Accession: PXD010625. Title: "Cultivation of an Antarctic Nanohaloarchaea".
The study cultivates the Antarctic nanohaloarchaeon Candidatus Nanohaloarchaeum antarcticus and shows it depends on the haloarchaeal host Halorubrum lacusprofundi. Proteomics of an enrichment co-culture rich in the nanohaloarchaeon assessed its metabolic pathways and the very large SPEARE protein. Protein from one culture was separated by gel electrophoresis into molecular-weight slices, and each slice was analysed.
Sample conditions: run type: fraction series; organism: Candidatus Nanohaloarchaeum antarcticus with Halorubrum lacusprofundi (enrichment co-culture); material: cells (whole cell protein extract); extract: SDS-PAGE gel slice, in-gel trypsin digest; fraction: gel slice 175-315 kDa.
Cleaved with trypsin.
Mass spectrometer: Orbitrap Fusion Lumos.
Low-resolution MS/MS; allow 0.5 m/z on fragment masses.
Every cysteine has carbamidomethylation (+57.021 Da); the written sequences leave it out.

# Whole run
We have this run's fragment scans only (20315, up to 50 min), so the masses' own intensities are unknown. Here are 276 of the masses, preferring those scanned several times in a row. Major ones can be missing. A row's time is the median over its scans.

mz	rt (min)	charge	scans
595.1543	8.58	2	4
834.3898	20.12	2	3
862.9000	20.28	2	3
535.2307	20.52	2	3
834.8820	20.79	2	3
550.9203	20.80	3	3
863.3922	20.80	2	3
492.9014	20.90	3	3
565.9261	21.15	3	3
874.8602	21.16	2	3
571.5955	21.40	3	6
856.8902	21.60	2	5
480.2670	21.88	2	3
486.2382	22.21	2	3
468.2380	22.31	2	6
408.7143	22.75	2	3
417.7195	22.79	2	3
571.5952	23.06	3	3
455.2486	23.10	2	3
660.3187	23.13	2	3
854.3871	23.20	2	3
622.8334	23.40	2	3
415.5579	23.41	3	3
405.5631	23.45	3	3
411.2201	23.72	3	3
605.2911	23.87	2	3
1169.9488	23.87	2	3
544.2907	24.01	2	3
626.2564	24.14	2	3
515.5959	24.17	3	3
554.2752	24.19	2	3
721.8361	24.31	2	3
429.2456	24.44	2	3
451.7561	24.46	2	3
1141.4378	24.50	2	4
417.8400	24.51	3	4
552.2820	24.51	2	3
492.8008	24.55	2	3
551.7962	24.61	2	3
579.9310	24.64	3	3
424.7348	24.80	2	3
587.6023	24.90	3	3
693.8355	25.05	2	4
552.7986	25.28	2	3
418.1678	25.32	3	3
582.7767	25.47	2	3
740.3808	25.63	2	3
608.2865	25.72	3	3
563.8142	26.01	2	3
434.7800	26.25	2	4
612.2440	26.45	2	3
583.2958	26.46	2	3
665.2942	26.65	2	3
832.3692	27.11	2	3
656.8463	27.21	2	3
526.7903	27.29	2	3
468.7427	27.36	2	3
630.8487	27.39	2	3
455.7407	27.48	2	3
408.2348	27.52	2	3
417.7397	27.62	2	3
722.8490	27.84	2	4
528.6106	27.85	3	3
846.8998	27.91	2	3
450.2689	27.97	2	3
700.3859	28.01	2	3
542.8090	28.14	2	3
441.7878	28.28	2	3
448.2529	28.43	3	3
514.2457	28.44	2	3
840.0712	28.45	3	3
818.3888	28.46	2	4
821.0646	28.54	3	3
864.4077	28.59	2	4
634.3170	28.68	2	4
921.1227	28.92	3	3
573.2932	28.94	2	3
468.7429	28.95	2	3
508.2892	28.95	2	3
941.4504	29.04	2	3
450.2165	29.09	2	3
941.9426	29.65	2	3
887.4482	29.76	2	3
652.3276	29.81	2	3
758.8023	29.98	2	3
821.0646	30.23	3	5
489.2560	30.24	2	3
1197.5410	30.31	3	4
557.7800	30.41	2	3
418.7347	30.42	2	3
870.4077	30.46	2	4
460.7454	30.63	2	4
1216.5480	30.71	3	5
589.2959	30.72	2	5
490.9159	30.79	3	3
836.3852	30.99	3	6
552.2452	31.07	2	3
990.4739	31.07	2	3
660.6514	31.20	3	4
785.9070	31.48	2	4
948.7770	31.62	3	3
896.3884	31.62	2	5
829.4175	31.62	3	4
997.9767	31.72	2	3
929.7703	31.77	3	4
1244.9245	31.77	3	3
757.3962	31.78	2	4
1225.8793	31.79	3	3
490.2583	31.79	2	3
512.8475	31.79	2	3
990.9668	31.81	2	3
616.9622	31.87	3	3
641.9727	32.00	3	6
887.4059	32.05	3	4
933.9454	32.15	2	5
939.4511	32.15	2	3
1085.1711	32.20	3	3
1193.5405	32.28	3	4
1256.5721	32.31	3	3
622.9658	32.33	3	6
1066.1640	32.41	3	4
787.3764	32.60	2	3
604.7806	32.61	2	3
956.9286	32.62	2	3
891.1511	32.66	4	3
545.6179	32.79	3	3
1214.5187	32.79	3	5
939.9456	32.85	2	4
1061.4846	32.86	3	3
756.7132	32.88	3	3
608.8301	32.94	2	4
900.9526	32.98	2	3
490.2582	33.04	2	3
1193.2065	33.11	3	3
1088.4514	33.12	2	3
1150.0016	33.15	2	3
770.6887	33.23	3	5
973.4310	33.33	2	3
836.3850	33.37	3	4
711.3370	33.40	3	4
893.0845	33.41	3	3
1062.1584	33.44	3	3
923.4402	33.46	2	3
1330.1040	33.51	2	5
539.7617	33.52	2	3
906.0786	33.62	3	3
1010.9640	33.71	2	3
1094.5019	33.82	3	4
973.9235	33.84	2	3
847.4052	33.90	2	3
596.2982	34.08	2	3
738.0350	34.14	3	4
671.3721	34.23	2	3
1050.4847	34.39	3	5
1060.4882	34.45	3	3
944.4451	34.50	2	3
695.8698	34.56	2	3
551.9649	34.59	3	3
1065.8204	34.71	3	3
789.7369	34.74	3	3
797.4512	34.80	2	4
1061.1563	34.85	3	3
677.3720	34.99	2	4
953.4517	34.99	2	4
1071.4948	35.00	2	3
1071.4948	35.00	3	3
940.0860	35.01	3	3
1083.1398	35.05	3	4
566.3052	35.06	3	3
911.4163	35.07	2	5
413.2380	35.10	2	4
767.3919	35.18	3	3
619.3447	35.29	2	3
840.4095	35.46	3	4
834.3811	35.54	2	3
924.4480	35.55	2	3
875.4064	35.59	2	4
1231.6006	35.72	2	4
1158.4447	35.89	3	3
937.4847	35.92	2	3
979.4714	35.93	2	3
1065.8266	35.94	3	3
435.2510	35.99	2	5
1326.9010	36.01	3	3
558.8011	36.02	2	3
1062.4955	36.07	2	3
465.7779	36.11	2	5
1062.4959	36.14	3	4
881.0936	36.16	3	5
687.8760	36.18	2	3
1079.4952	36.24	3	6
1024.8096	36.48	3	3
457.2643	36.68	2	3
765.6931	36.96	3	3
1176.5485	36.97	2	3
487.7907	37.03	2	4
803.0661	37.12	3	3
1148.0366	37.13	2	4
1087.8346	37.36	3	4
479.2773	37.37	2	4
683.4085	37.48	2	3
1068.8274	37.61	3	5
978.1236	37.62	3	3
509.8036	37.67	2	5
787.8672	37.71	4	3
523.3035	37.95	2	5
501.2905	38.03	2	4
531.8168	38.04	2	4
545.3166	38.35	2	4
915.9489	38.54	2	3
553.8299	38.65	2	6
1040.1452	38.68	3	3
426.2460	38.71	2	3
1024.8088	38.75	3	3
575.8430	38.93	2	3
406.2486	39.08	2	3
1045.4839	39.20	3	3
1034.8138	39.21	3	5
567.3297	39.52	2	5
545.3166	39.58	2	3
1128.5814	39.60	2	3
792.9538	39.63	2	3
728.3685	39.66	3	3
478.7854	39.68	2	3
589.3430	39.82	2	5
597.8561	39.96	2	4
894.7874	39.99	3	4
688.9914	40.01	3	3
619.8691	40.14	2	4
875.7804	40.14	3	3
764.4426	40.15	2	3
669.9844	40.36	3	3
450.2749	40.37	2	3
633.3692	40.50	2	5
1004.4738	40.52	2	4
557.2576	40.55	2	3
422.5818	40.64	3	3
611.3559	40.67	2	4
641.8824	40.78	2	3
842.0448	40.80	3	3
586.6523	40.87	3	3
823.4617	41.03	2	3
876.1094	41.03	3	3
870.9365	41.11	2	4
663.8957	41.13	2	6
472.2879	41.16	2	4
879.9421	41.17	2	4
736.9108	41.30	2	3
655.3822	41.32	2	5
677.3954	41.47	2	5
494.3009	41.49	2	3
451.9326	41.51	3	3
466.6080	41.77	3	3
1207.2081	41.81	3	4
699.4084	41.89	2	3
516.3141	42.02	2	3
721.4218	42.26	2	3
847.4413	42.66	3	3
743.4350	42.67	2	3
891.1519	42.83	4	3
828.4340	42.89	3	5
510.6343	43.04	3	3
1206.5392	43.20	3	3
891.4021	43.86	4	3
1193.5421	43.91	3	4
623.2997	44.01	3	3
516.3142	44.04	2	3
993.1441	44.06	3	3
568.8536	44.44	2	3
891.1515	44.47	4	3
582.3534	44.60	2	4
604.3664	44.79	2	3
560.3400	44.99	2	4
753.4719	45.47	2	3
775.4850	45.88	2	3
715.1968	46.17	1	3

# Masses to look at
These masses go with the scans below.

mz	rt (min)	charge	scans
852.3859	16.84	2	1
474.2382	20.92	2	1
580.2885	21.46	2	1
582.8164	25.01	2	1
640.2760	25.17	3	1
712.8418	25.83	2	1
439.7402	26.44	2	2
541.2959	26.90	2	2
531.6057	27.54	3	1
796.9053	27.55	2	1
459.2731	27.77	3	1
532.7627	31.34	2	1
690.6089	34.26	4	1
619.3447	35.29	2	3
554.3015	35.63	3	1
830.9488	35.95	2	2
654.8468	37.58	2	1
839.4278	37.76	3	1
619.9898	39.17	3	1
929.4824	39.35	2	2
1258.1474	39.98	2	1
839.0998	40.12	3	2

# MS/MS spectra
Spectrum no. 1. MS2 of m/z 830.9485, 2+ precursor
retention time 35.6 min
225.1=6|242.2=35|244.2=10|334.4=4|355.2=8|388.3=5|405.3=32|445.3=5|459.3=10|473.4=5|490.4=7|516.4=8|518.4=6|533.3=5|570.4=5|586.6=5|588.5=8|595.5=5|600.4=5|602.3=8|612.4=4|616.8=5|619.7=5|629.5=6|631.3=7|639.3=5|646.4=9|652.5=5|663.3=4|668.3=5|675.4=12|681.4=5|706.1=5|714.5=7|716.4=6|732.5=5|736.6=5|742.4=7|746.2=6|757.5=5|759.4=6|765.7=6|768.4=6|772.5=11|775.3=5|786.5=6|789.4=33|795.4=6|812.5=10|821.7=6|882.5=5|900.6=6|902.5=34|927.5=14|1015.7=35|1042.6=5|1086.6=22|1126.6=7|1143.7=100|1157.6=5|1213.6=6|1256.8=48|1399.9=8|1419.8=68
ID: LQYLGALLNSESQPK - 99%
Fragment annotation:
y2+ +PK 244.2
y4+ +SQ 459.3
y6+ +SE 675.4
y7+ +N 789.4
y8+ +L 902.5
y9+ +L 1015.7
y10+ +A 1086.6
y11+ +G 1143.7
y12+ +L 1256.8
y13+ +Y 1419.8
b2+ +LQ 242.2
b3+ +Y 405.3
b4+ +L 518.4
b6+ +GA 646.4
b7+ +L 759.4
y3-NH3+ 355.2
y5-H2O+ 570.4
y7-NH3+ 772.5
y11-NH3+ 1126.6
b2-NH3+ 225.1
b3-NH3+ 388.3
b7-NH3+ 742.4
b13-H2O+ 1399.9
a4+ 490.4

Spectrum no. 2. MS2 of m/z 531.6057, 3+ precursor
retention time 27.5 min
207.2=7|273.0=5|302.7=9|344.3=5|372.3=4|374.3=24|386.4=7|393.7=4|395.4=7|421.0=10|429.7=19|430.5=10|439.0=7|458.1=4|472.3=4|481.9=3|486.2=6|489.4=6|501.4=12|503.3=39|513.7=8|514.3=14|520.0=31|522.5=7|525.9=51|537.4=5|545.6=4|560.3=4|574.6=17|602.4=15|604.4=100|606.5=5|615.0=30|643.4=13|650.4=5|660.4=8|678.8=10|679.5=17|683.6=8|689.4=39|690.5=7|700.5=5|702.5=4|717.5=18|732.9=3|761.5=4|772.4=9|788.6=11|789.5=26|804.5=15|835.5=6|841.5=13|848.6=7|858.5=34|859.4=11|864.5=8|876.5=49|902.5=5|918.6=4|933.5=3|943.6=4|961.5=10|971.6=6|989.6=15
ID: QVRFEESLTEAQR - 99%
Fragment annotation:
y3+ +AQR 374.3
y4+ +E 503.3
y5+ +T 604.4
y5++ 302.7
y6+ +L 717.5
y7+ +S 804.5
y8+ +E 933.5
y11++ +RFE 683.6
y12++ +V 732.9
b5+ 660.4
b6+ +E 789.5
b6++ 395.4
b7+ +S 876.5
b7++ 439.0
b8+ +L 989.6
b4-NH3+ 514.3
b5-NH3+ 643.4
b6-NH3+ 772.4
b7-H2O+ 858.5
b7-H2O++ 429.7
b8-H2O+ 971.6
parent-H2O+++ 525.9
b7-H2O+ isotope 859.4

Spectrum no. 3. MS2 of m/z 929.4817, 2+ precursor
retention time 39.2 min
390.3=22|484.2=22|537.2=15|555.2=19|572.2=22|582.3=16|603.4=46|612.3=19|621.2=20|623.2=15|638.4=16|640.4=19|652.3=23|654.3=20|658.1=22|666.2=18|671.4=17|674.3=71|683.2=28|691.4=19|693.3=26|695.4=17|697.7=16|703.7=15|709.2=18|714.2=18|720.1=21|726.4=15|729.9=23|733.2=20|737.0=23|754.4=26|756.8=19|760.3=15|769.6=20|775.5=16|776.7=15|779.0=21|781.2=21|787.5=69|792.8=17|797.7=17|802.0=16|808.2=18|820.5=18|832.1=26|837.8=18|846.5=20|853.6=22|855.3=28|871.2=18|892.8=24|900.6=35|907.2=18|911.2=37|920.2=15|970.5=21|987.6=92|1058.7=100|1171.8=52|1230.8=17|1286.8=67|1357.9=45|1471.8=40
ID: GTVENADLASLLANVGDAK - 99%
Fragment annotation:
y4+ 390.3
y6+ +NV 603.4
y7+ +A 674.3
y8+ +L 787.5
y9+ +L 900.6
y10+ +S 987.6
y11+ +A 1058.7
y12+ +L 1171.8
y13+ +D 1286.8
y14+ +A 1357.9
y15+ +N 1471.8
b9-H2O+ 853.6

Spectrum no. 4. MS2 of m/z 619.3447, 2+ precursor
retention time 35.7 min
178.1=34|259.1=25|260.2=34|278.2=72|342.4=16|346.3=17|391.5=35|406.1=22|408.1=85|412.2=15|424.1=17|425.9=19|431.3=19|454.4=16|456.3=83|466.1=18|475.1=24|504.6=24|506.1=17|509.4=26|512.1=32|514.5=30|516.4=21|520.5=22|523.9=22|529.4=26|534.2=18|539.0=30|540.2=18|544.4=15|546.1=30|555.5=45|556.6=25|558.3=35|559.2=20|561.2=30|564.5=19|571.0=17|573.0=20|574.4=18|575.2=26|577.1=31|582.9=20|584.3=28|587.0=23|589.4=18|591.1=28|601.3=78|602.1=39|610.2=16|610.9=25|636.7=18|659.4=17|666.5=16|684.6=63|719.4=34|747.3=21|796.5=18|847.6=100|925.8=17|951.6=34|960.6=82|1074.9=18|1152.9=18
ID: YNLYEVPVLK - 99%
Fragment annotation:
y2+ +LK 260.2
y4+ +PV 456.3
y5+ +V 555.5
y6+ +E 684.6
y7+ +Y 847.6
y8+ +L 960.6
b2+ +YN 278.2
b3+ +L 391.5
y6-H2O+ or b5-NH3+ 666.5

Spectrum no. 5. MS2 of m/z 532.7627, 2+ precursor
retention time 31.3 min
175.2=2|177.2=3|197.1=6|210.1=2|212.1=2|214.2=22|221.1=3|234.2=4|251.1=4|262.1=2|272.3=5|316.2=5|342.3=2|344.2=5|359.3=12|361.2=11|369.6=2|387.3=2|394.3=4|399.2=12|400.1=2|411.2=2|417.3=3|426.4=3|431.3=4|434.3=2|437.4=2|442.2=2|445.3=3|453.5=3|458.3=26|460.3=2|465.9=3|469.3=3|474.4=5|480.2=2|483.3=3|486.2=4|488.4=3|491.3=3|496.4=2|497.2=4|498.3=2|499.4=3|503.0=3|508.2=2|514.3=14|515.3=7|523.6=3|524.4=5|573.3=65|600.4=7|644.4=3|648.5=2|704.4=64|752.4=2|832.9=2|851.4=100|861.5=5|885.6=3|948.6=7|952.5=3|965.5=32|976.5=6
ID: VNFMDVSPR - 99%
Fragment annotation:
y1+ +R 175.2
y2+ +P 272.3
y3+ +S 359.3
y4+ +V 458.3
y5+ +D 573.3
y6+ +M 704.4
y7+ +F 851.4
y8+ +N 965.5
b2+ +VN 214.2
b3+ +F 361.2
b2-NH3+ 197.1
b3-NH3+ 344.2

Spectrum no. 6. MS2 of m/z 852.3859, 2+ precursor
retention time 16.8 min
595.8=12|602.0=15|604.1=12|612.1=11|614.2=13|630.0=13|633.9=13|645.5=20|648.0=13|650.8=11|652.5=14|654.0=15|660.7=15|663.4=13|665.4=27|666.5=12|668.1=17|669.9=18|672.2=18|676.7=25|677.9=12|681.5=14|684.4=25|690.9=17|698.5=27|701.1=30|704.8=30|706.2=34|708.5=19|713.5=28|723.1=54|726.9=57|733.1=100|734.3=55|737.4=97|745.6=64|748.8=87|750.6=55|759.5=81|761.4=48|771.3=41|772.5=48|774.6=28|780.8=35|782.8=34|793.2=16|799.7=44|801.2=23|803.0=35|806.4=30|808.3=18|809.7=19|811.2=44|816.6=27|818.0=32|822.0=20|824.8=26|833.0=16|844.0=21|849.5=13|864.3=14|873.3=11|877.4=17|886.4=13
ID: none found

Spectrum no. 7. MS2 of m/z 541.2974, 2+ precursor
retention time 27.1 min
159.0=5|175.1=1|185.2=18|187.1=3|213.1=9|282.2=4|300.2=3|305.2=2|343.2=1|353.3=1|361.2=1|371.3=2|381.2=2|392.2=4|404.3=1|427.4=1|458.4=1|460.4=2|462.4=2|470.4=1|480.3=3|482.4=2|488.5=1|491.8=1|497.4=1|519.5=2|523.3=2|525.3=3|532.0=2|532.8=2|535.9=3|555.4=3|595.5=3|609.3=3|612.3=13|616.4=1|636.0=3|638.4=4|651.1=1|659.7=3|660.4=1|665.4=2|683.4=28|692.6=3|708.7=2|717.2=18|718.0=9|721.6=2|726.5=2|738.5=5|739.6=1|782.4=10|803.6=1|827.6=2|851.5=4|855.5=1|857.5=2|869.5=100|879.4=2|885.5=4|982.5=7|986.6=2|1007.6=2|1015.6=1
ID: VISVAGYSGTK - 99%
Fragment annotation:
y4+ 392.2
y5+ +Y 555.4
y6+ +G 612.3
y7+ +A 683.4
y8+ +V 782.4
y9+ +S 869.5
y10+ +I 982.5
b2+ +VI 213.1
b3+ +S 300.2
y9-H2O+ 851.5
b3-H2O+ 282.2
b4-H2O+ 381.2
a2+ 185.2

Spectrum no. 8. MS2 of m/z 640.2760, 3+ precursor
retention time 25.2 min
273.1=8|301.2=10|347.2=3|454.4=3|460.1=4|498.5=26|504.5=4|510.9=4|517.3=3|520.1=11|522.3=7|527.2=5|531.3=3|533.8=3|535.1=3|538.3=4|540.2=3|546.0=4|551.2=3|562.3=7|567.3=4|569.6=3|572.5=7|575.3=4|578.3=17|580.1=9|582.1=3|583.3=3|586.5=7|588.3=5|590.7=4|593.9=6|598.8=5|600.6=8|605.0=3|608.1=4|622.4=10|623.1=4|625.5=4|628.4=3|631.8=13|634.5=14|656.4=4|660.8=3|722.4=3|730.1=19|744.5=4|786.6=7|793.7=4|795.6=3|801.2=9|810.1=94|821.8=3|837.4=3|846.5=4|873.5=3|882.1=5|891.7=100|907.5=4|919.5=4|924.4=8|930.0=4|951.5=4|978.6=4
ID: HYCFNSDAYREETAR - 99%
Fragment annotation:
y3+ +TAR 347.2
y11++ 656.4
y12++ +F 730.1
y13++ +C 810.1
y14++ +Y 891.7
b2+ +HY 301.2
b4+ +CF 608.1
b9++ 580.1
a2+ 273.1
y8++ or b8++ 498.5
y13-H2O++ or y13-NH3++ 801.2
parent-H2O+++ 634.5

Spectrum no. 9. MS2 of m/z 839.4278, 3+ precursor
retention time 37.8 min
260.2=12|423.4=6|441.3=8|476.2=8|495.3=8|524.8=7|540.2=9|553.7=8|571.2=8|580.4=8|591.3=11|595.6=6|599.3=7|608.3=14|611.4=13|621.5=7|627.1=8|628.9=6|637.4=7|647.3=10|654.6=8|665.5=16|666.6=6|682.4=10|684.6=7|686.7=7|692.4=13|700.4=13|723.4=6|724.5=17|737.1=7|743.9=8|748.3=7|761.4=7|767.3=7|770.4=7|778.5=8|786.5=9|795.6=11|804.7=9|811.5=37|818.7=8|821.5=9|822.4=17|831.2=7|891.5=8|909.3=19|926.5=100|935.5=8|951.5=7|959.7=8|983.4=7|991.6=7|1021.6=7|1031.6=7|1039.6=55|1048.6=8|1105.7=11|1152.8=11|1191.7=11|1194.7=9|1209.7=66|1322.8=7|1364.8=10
ID: VCPIETPEGPNIGLIN(+0.98)SLATYTR - 99%
Fragment annotation:
y5+ 611.4
y6+ +L 724.5
y7+ +S 811.5
y9+ +IN(+0.98) 1039.6
y10+ +L 1152.8
y11+ +G 1209.7
y12+ +I 1322.8
y17++ 909.3
y18++ +T 959.7
b2+ +VC 260.2
b5+ +PIE 599.3
b6+ +T 700.4
b11+ 1194.7
b12++ +I 654.6
b13+ +G 1364.8
y9-H2O+ 1021.6
y11-H2O+ 1191.7
b6-H2O+ 682.4
y8+ or b8+ 926.5

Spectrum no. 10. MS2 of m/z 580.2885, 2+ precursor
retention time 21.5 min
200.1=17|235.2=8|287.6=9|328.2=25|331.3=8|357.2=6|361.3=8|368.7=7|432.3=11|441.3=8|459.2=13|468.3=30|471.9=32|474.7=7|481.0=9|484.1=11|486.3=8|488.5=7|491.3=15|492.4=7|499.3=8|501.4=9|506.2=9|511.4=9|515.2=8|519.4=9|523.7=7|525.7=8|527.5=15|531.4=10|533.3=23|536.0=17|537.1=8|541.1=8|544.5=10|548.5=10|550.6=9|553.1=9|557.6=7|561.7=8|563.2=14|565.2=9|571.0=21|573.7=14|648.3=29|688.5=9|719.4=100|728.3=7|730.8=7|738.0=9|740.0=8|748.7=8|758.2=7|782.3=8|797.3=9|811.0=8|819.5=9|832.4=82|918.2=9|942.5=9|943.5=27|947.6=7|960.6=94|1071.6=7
ID: AQQIADTAGER - 99%
Fragment annotation:
y3+ +GER 361.3
y4+ +A 432.3
y5+ +T 533.3
y6+ +D 648.3
y7+ +A 719.4
y8+ +I 832.4
y9+ +Q 960.6
y9++ 481.0
b2+ +AQ 200.1
b3+ +Q 328.2
b4+ +I 441.3
b7+ +ADT 728.3
y5-H2O+ 515.2
y9-H2O+ 942.5
y9-NH3+ 943.5
y9-H2O++ 471.9
y10-NH3+ 1071.6

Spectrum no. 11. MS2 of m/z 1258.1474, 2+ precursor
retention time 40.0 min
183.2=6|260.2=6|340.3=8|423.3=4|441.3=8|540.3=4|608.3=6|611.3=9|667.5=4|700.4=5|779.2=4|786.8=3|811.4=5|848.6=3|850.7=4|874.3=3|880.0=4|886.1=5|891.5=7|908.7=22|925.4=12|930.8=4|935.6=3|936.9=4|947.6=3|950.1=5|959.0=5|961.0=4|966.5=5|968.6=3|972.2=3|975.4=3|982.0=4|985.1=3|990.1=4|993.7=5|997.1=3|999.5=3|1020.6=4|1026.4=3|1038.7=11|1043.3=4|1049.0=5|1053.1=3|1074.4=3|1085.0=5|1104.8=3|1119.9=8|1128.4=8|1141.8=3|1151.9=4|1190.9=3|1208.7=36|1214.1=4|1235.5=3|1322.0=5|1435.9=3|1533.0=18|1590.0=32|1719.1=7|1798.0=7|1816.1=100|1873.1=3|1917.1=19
Compared with scan 9, this peptide measures about 0.98 Da lighter. The peaks in common include scan 9's b2+, b6+, y5+ and y7+.
ID: VCPIETPEGPNIGLINSLATYTR - 99%
Fragment annotation:
y4+ 540.3
y5+ +A 611.3
y7+ +SL 811.4
y8+ +N 925.4
y9+ +I 1038.7
y11+ +GL 1208.7
y12+ +I 1322.0
y13+ +N 1435.9
y14+ +P 1533.0
y15+ +G 1590.0
y16+ +E 1719.1
y17+ +P 1816.1
y17++ 908.7
y18+ +T 1917.1
b2+ +VC 260.2
b6+ 700.4
y9-H2O+ 1020.6
y11-H2O+ 1190.9
y17-H2O+ 1798.0
y18-H2O++ 950.1
b9-NH3+ 966.5

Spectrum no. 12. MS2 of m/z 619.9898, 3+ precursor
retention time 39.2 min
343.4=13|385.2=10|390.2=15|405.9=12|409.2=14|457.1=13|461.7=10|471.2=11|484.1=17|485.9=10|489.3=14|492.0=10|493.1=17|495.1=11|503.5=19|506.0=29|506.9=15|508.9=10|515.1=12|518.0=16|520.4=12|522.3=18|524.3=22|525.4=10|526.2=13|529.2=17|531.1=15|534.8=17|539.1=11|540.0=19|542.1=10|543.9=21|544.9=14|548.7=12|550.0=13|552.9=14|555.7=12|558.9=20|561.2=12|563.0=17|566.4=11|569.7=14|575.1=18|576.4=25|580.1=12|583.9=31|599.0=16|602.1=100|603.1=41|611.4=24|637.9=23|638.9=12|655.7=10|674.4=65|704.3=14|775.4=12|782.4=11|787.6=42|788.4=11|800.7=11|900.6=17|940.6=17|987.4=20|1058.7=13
The same neutral mass as scan 3, in a different charge state and at about the same time. Shared peaks include scan 3's y4+, y7+, y8+, y9+, y10+ and y11+.
ID: GTVENADLASLLANVGDAK - 90%
Fragment annotation:
y4+ 390.2
y5+ +V 489.3
y7+ +AN 674.4
y8+ +L 787.6
y9+ +L 900.6
y10+ +S 987.4
y11+ +A 1058.7
b8-H2O+ 782.4
b12-H2O++ 583.9
y8+ isotope 788.4

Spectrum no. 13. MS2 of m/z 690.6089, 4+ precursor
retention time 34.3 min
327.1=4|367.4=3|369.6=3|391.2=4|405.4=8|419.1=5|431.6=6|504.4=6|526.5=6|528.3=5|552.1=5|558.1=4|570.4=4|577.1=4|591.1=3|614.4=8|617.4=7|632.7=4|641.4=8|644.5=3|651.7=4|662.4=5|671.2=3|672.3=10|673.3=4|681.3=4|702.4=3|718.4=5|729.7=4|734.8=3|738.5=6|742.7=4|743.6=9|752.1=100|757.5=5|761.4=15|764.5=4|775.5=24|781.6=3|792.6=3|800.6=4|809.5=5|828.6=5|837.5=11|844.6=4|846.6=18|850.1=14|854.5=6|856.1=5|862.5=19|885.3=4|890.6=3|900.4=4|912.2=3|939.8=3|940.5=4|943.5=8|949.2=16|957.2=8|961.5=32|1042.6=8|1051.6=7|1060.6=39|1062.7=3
ID: VTAKDVFTPGDKENPVVDAGTLLDEK selected as M+1 - 99%
Fragment annotation:
y3+ +DEK 391.2
y4+ +L 504.4
y5+ +L 617.4
y6+ +T 718.4
y7+ +G 775.5
y8+ +A 846.6
y9+ +D 961.5
y10+ +V 1060.6
y18++ 949.2
b6+ 614.4
b7+ +F 761.4
b8+ +T 862.5
b14++ 752.1
b16++ +PV 850.1
b18++ +VD 957.2
y7-H2O+ 757.5
y9-H2O+ 943.5
y10-H2O+ 1042.6
b8-H2O+ 844.6

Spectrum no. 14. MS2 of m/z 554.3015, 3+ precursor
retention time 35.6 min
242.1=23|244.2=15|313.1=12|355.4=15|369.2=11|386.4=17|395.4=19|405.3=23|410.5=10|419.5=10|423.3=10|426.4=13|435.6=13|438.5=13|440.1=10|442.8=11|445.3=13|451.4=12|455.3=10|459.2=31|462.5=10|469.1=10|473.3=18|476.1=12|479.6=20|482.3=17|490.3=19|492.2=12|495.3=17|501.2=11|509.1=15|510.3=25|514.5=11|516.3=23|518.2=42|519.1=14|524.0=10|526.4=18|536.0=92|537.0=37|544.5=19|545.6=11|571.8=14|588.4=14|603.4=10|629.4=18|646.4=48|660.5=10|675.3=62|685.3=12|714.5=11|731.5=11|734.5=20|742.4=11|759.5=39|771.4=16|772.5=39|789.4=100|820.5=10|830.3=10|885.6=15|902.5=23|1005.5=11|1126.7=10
Same neutral mass as scan 1, in a different charge state and at about the same time. Recurring here: scan 1's b4+, b6+, b7+, y2+, y4+, y6+, y7+ and y8+.
ID: LQYLGALLNSESQPK - 99%
Fragment annotation:
y2+ +PK 244.2
y4+ +SQ 459.2
y5+ +E 588.4
y6+ +S 675.3
y7+ +N 789.4
y7++ 395.4
y8+ +L 902.5
b2+ +LQ 242.1
b3+ +Y 405.3
b4+ +L 518.2
b6+ +GA 646.4
b7+ +L 759.5
b4+ isotope 519.1

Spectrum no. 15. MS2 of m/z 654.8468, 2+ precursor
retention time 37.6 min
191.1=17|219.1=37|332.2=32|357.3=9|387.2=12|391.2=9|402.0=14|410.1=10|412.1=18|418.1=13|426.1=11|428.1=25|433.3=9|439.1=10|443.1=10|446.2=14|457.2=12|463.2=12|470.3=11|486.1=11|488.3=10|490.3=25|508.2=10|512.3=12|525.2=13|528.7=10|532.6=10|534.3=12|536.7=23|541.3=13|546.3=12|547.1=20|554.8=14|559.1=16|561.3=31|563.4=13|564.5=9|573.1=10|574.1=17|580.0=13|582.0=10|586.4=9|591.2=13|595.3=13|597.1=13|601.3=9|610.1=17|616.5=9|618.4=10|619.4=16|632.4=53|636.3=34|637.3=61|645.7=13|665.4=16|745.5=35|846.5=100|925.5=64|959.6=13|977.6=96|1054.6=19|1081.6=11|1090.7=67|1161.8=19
ID: FALMTLAAVEDK - 99%
Fragment annotation:
y3+ +EDK 391.2
y4+ +V 490.3
y5+ +A 561.3
y6+ +A 632.4
y7+ +L 745.5
y8+ +T 846.5
y9+ +M 977.6
y10+ +L 1090.7
y11+ +A 1161.8
b2+ +FA 219.1
b3+ +L 332.2
b4+ +M 463.2
b5-H2O+ 546.3
a2+ 191.1

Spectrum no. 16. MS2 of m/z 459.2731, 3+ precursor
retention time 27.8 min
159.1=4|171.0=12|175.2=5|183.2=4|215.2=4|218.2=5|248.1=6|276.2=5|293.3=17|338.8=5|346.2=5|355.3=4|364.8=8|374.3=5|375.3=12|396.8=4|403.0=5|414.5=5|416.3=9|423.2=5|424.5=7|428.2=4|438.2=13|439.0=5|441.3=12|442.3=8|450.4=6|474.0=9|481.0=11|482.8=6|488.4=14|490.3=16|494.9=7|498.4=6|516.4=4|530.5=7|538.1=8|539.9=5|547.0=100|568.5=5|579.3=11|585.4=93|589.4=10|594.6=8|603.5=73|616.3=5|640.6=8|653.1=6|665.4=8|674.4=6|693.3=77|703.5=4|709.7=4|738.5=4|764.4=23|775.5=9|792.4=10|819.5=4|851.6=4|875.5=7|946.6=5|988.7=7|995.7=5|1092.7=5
ID: AVLPLIREEHAK - 99%
Fragment annotation:
y2+ +AK 218.2
y3+ +H 355.3
y8+ 995.7
y8++ 498.4
y9+ +P 1092.7
y9++ 547.0
y10++ +L 603.5
y11++ +V 653.1
b2+ +AV 171.0
b6-H2O+ 589.4
b8-H2O++ or b8-NH3++ 438.2

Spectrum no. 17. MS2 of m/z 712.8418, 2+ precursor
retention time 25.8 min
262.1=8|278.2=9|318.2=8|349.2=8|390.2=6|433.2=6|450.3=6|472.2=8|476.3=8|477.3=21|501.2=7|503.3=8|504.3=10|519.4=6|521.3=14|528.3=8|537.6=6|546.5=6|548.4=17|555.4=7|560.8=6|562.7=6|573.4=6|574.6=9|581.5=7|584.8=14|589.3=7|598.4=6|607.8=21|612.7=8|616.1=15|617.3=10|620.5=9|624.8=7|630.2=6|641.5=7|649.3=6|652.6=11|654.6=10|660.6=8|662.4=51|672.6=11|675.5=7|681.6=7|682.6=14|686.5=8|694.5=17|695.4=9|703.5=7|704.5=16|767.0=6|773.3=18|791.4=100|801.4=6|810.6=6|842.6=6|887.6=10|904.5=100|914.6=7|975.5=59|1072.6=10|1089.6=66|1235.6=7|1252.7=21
ID: ATYNALENASQSR - 99%
Fragment annotation:
y2+ +SR 262.1
y3+ +Q 390.2
y4+ +S 477.3
y5+ +A 548.4
y6+ +N 662.4
y7+ +E 791.4
y8+ +L 904.5
y9+ +A 975.5
y10+ +N 1089.6
y11+ +Y 1252.7
b4+ 450.3
b5+ +A 521.3
y8-NH3+ 887.6
y10-NH3+ 1072.6
y11-NH3+ 1235.6
b3-H2O+ 318.2
b4-NH3+ 433.2
b5-H2O+ 503.3
b5-NH3+ 504.3

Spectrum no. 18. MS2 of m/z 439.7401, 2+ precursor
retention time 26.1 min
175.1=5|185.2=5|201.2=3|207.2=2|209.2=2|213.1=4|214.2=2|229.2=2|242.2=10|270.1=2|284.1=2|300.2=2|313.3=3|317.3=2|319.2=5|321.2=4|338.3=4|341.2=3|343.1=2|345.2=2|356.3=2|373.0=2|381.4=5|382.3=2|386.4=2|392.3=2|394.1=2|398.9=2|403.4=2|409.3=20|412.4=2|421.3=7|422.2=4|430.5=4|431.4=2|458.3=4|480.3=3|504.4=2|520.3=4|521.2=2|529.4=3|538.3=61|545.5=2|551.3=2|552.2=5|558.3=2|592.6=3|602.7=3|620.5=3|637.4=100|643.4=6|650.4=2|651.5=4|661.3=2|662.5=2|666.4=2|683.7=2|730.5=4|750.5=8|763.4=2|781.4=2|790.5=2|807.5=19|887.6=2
ID: AGIVEAYR - 99%
Fragment annotation:
y1+ +R 175.1
y2+ +Y 338.3
y3+ +A 409.3
y4+ +E 538.3
y5+ +V 637.4
y5++ 319.2
y6+ +I 750.5
y7+ +G 807.5
b3+ +AGI 242.2
b4+ +V 341.2
y2-NH3+ 321.2
y4-H2O+ 520.3
a4+ 313.3
y4-H2O+ isotope 521.2

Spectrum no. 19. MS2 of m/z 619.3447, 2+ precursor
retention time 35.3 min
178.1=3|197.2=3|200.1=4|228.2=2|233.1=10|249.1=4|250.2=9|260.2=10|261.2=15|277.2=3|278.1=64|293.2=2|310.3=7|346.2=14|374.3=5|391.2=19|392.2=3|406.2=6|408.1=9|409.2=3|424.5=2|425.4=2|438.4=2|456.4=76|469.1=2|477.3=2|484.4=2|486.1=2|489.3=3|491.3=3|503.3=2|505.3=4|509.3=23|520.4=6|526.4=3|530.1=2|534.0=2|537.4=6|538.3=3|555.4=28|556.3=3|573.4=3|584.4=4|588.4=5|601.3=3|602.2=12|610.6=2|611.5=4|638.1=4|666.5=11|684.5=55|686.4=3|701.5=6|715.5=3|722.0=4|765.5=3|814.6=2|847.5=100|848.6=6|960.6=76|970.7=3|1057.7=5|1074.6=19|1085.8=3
The same precursor as scan 4 and at about the same time. Shared peaks include scan 4's b2+, b3+, y2+, y4+, y5+, y6+, y7+ and y8+.
ID: YNLYEVPVLK - 99%
Fragment annotation:
y2+ +LK 260.2
y4+ +PV 456.4
y5+ +V 555.4
y6+ +E 684.5
y7+ +Y 847.5
y8+ +L 960.6
y9+ +N 1074.6
b2+ +YN 278.1
b3+ +L 391.2
y4-H2O+ 438.4
y6-H2O+ 666.5
y9-NH3+ 1057.7
b2-NH3+ 261.2
b3-NH3+ 374.3
b6-NH3+ 765.5
a2+ 250.2
a4+ 526.4
b3+ isotope 392.2
y5+ isotope 556.3
y7+ isotope 848.6

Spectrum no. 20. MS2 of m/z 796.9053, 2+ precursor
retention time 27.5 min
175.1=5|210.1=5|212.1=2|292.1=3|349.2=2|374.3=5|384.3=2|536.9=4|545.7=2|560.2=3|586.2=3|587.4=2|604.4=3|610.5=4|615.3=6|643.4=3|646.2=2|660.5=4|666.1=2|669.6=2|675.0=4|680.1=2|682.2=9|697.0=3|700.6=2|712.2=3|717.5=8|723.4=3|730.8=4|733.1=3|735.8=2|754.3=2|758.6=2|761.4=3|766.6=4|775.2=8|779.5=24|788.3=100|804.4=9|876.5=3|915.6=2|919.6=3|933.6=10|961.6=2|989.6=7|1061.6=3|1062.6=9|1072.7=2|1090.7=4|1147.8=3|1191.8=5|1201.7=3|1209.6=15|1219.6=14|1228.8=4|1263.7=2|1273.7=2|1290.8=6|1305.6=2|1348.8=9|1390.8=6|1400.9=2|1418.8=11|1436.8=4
The same neutral mass as scan 2, in a different charge state and at about the same time. Recurring here: that scan's b7+, b8+, y3+, y5+, y6+, y7+, y8+ and y12++.
ID: QVRFEESLTEAQR - 99%
Fragment annotation:
y1+ +R 175.1
y3+ +AQ 374.3
y5+ +TE 604.4
y6+ +L 717.5
y7+ +S 804.4
y8+ +E 933.6
y9+ +E 1062.6
y10+ +F 1209.6
y12++ +VR 733.1
b3+ +QVR 384.3
b5+ +FE 660.5
b7+ +ES 876.5
b8+ +L 989.6
b9+ +T 1090.7
b10+ +E 1219.6
b11+ +A 1290.8
b12+ +Q 1418.8
y8-H2O+ 915.6
y11-NH3+ 1348.8
b5-NH3+ 643.4
b9-H2O+ 1072.7
b10-H2O+ 1201.7
b11-NH3+ 1273.7
b12-H2O+ 1400.9
a8+ 961.6
a12+ 1390.8
parent-H2O++ 788.3

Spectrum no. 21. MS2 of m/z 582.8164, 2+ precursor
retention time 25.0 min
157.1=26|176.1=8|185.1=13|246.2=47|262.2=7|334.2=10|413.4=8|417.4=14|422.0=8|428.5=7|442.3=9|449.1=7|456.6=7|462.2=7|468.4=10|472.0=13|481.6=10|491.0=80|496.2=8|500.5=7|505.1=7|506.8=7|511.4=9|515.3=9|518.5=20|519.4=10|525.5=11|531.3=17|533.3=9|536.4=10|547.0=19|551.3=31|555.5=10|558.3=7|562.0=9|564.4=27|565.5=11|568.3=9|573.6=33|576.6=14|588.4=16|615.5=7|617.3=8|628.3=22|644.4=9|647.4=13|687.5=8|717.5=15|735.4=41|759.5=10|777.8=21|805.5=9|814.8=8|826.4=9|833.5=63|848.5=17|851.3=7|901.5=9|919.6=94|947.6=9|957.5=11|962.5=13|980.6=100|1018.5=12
ID: AIFGEKASDVK - 99%
Fragment annotation:
y2+ +VK 246.2
y5+ +ASD 519.4
y6+ +K 647.4
y8+ +GE 833.5
y8++ 417.4
y9+ +F 980.6
y9++ 491.0
b2+ +AI 185.1
b7+ 717.5
b9+ +SD 919.6
b10+ +V 1018.5
y7-NH3+ 759.5
y9-H2O+ 962.5
b6-H2O+ 628.3
b9-H2O+ 901.5
a2+ 157.1
parent-H2O++ 573.6

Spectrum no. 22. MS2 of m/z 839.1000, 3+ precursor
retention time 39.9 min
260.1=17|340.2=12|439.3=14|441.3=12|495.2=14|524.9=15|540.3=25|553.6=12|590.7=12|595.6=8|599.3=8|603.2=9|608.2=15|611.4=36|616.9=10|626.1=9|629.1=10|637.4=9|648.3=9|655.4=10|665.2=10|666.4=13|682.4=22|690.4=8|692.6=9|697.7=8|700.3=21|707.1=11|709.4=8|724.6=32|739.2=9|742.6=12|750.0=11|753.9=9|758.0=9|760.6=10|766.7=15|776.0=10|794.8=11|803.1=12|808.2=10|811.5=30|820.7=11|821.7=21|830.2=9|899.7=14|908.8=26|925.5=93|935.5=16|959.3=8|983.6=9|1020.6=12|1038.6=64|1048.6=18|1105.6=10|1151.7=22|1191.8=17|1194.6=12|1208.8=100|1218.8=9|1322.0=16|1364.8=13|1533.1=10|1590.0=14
Same neutral mass as scan 11, in a different charge state and at about the same time. Recurring here: that scan's y4+, y5+, y7+, y8+, y9+, y12+, y15+ and y17++.
ID: VCPIETPEGPNIGLINSLATYTR - 99%
Fragment annotation:
y3+ +YTR 439.3
y4+ +T 540.3
y5+ +A 611.4
y6+ +L 724.6
y7+ +S 811.5
y8+ +N 925.5
y9+ +I 1038.6
y10+ +L 1151.7
y12+ +IG 1322.0
y15+ +GPN 1590.0
y17++ +PE 908.8
y18++ +T 959.3
b2+ +VC 260.1
b5+ +PIE 599.3
b6+ +T 700.3
b9+ +PEG 983.6
b11+ +PN 1194.6
b13+ +IG 1364.8
y9-H2O+ 1020.6
y13-H2O++ 709.4
y14-H2O++ 758.0
y17-H2O++ 899.7
y22++ or y11+ 1208.8

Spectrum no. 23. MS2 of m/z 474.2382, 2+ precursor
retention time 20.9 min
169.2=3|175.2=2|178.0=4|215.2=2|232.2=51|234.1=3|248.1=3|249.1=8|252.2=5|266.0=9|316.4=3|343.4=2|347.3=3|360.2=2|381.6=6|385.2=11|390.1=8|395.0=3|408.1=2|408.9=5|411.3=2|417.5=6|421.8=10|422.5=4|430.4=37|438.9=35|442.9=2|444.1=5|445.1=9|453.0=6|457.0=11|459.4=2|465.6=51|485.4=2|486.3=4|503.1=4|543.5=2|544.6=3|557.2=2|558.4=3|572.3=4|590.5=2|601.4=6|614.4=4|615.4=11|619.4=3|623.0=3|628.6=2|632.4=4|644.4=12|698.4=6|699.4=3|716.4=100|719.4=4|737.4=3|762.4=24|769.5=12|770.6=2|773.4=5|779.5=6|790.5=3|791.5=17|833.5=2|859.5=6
ID: APFERDGR - 99%
Fragment annotation:
y1+ +R 175.2
y2+ +G 232.2
y3+ +D 347.3
y5+ +ER 632.4
y6+ +F 779.5
y7++ +P 438.9
b2+ +AP 169.2
b4+ +FE 445.1
b5+ +R 601.4
b6+ +D 716.4
b7+ +G 773.4
y2-NH3+ 215.2
y4-H2O+ 485.4
y4-NH3+ 486.3
y5-NH3+ 615.4
y6-NH3+ 762.4
y7-NH3+ 859.5
b6-H2O+ 698.4
parent-H2O++ 465.6

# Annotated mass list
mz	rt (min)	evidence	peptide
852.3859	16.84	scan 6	unknown
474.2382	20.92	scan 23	APFERDGR
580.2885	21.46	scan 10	AQQIADTAGER
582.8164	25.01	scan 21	AIFGEKASDVK
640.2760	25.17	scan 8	HYCFNSDAYREETAR
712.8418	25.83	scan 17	ATYNALENASQSR
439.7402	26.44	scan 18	AGIVEAYR
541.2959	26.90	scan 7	VISVAGYSGTK
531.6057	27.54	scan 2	QVRFEESLTEAQR
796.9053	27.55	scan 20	QVRFEESLTEAQR
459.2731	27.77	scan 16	AVLPLIREEHAK
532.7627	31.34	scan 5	VNFMDVSPR
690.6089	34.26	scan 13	VTAKDVFTPGDKENPVVDAGTLLDEK selected as M+1
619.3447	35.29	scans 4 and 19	YNLYEVPVLK
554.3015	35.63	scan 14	LQYLGALLNSESQPK
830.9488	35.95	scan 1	LQYLGALLNSESQPK
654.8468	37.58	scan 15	FALMTLAAVEDK
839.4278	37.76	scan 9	VCPIETPEGPNIGLIN(+0.98)SLATYTR
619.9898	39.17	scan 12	GTVENADLASLLANVGDAK
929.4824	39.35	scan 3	GTVENADLASLLANVGDAK
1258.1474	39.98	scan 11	VCPIETPEGPNIGLINSLATYTR
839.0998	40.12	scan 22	VCPIETPEGPNIGLINSLATYTR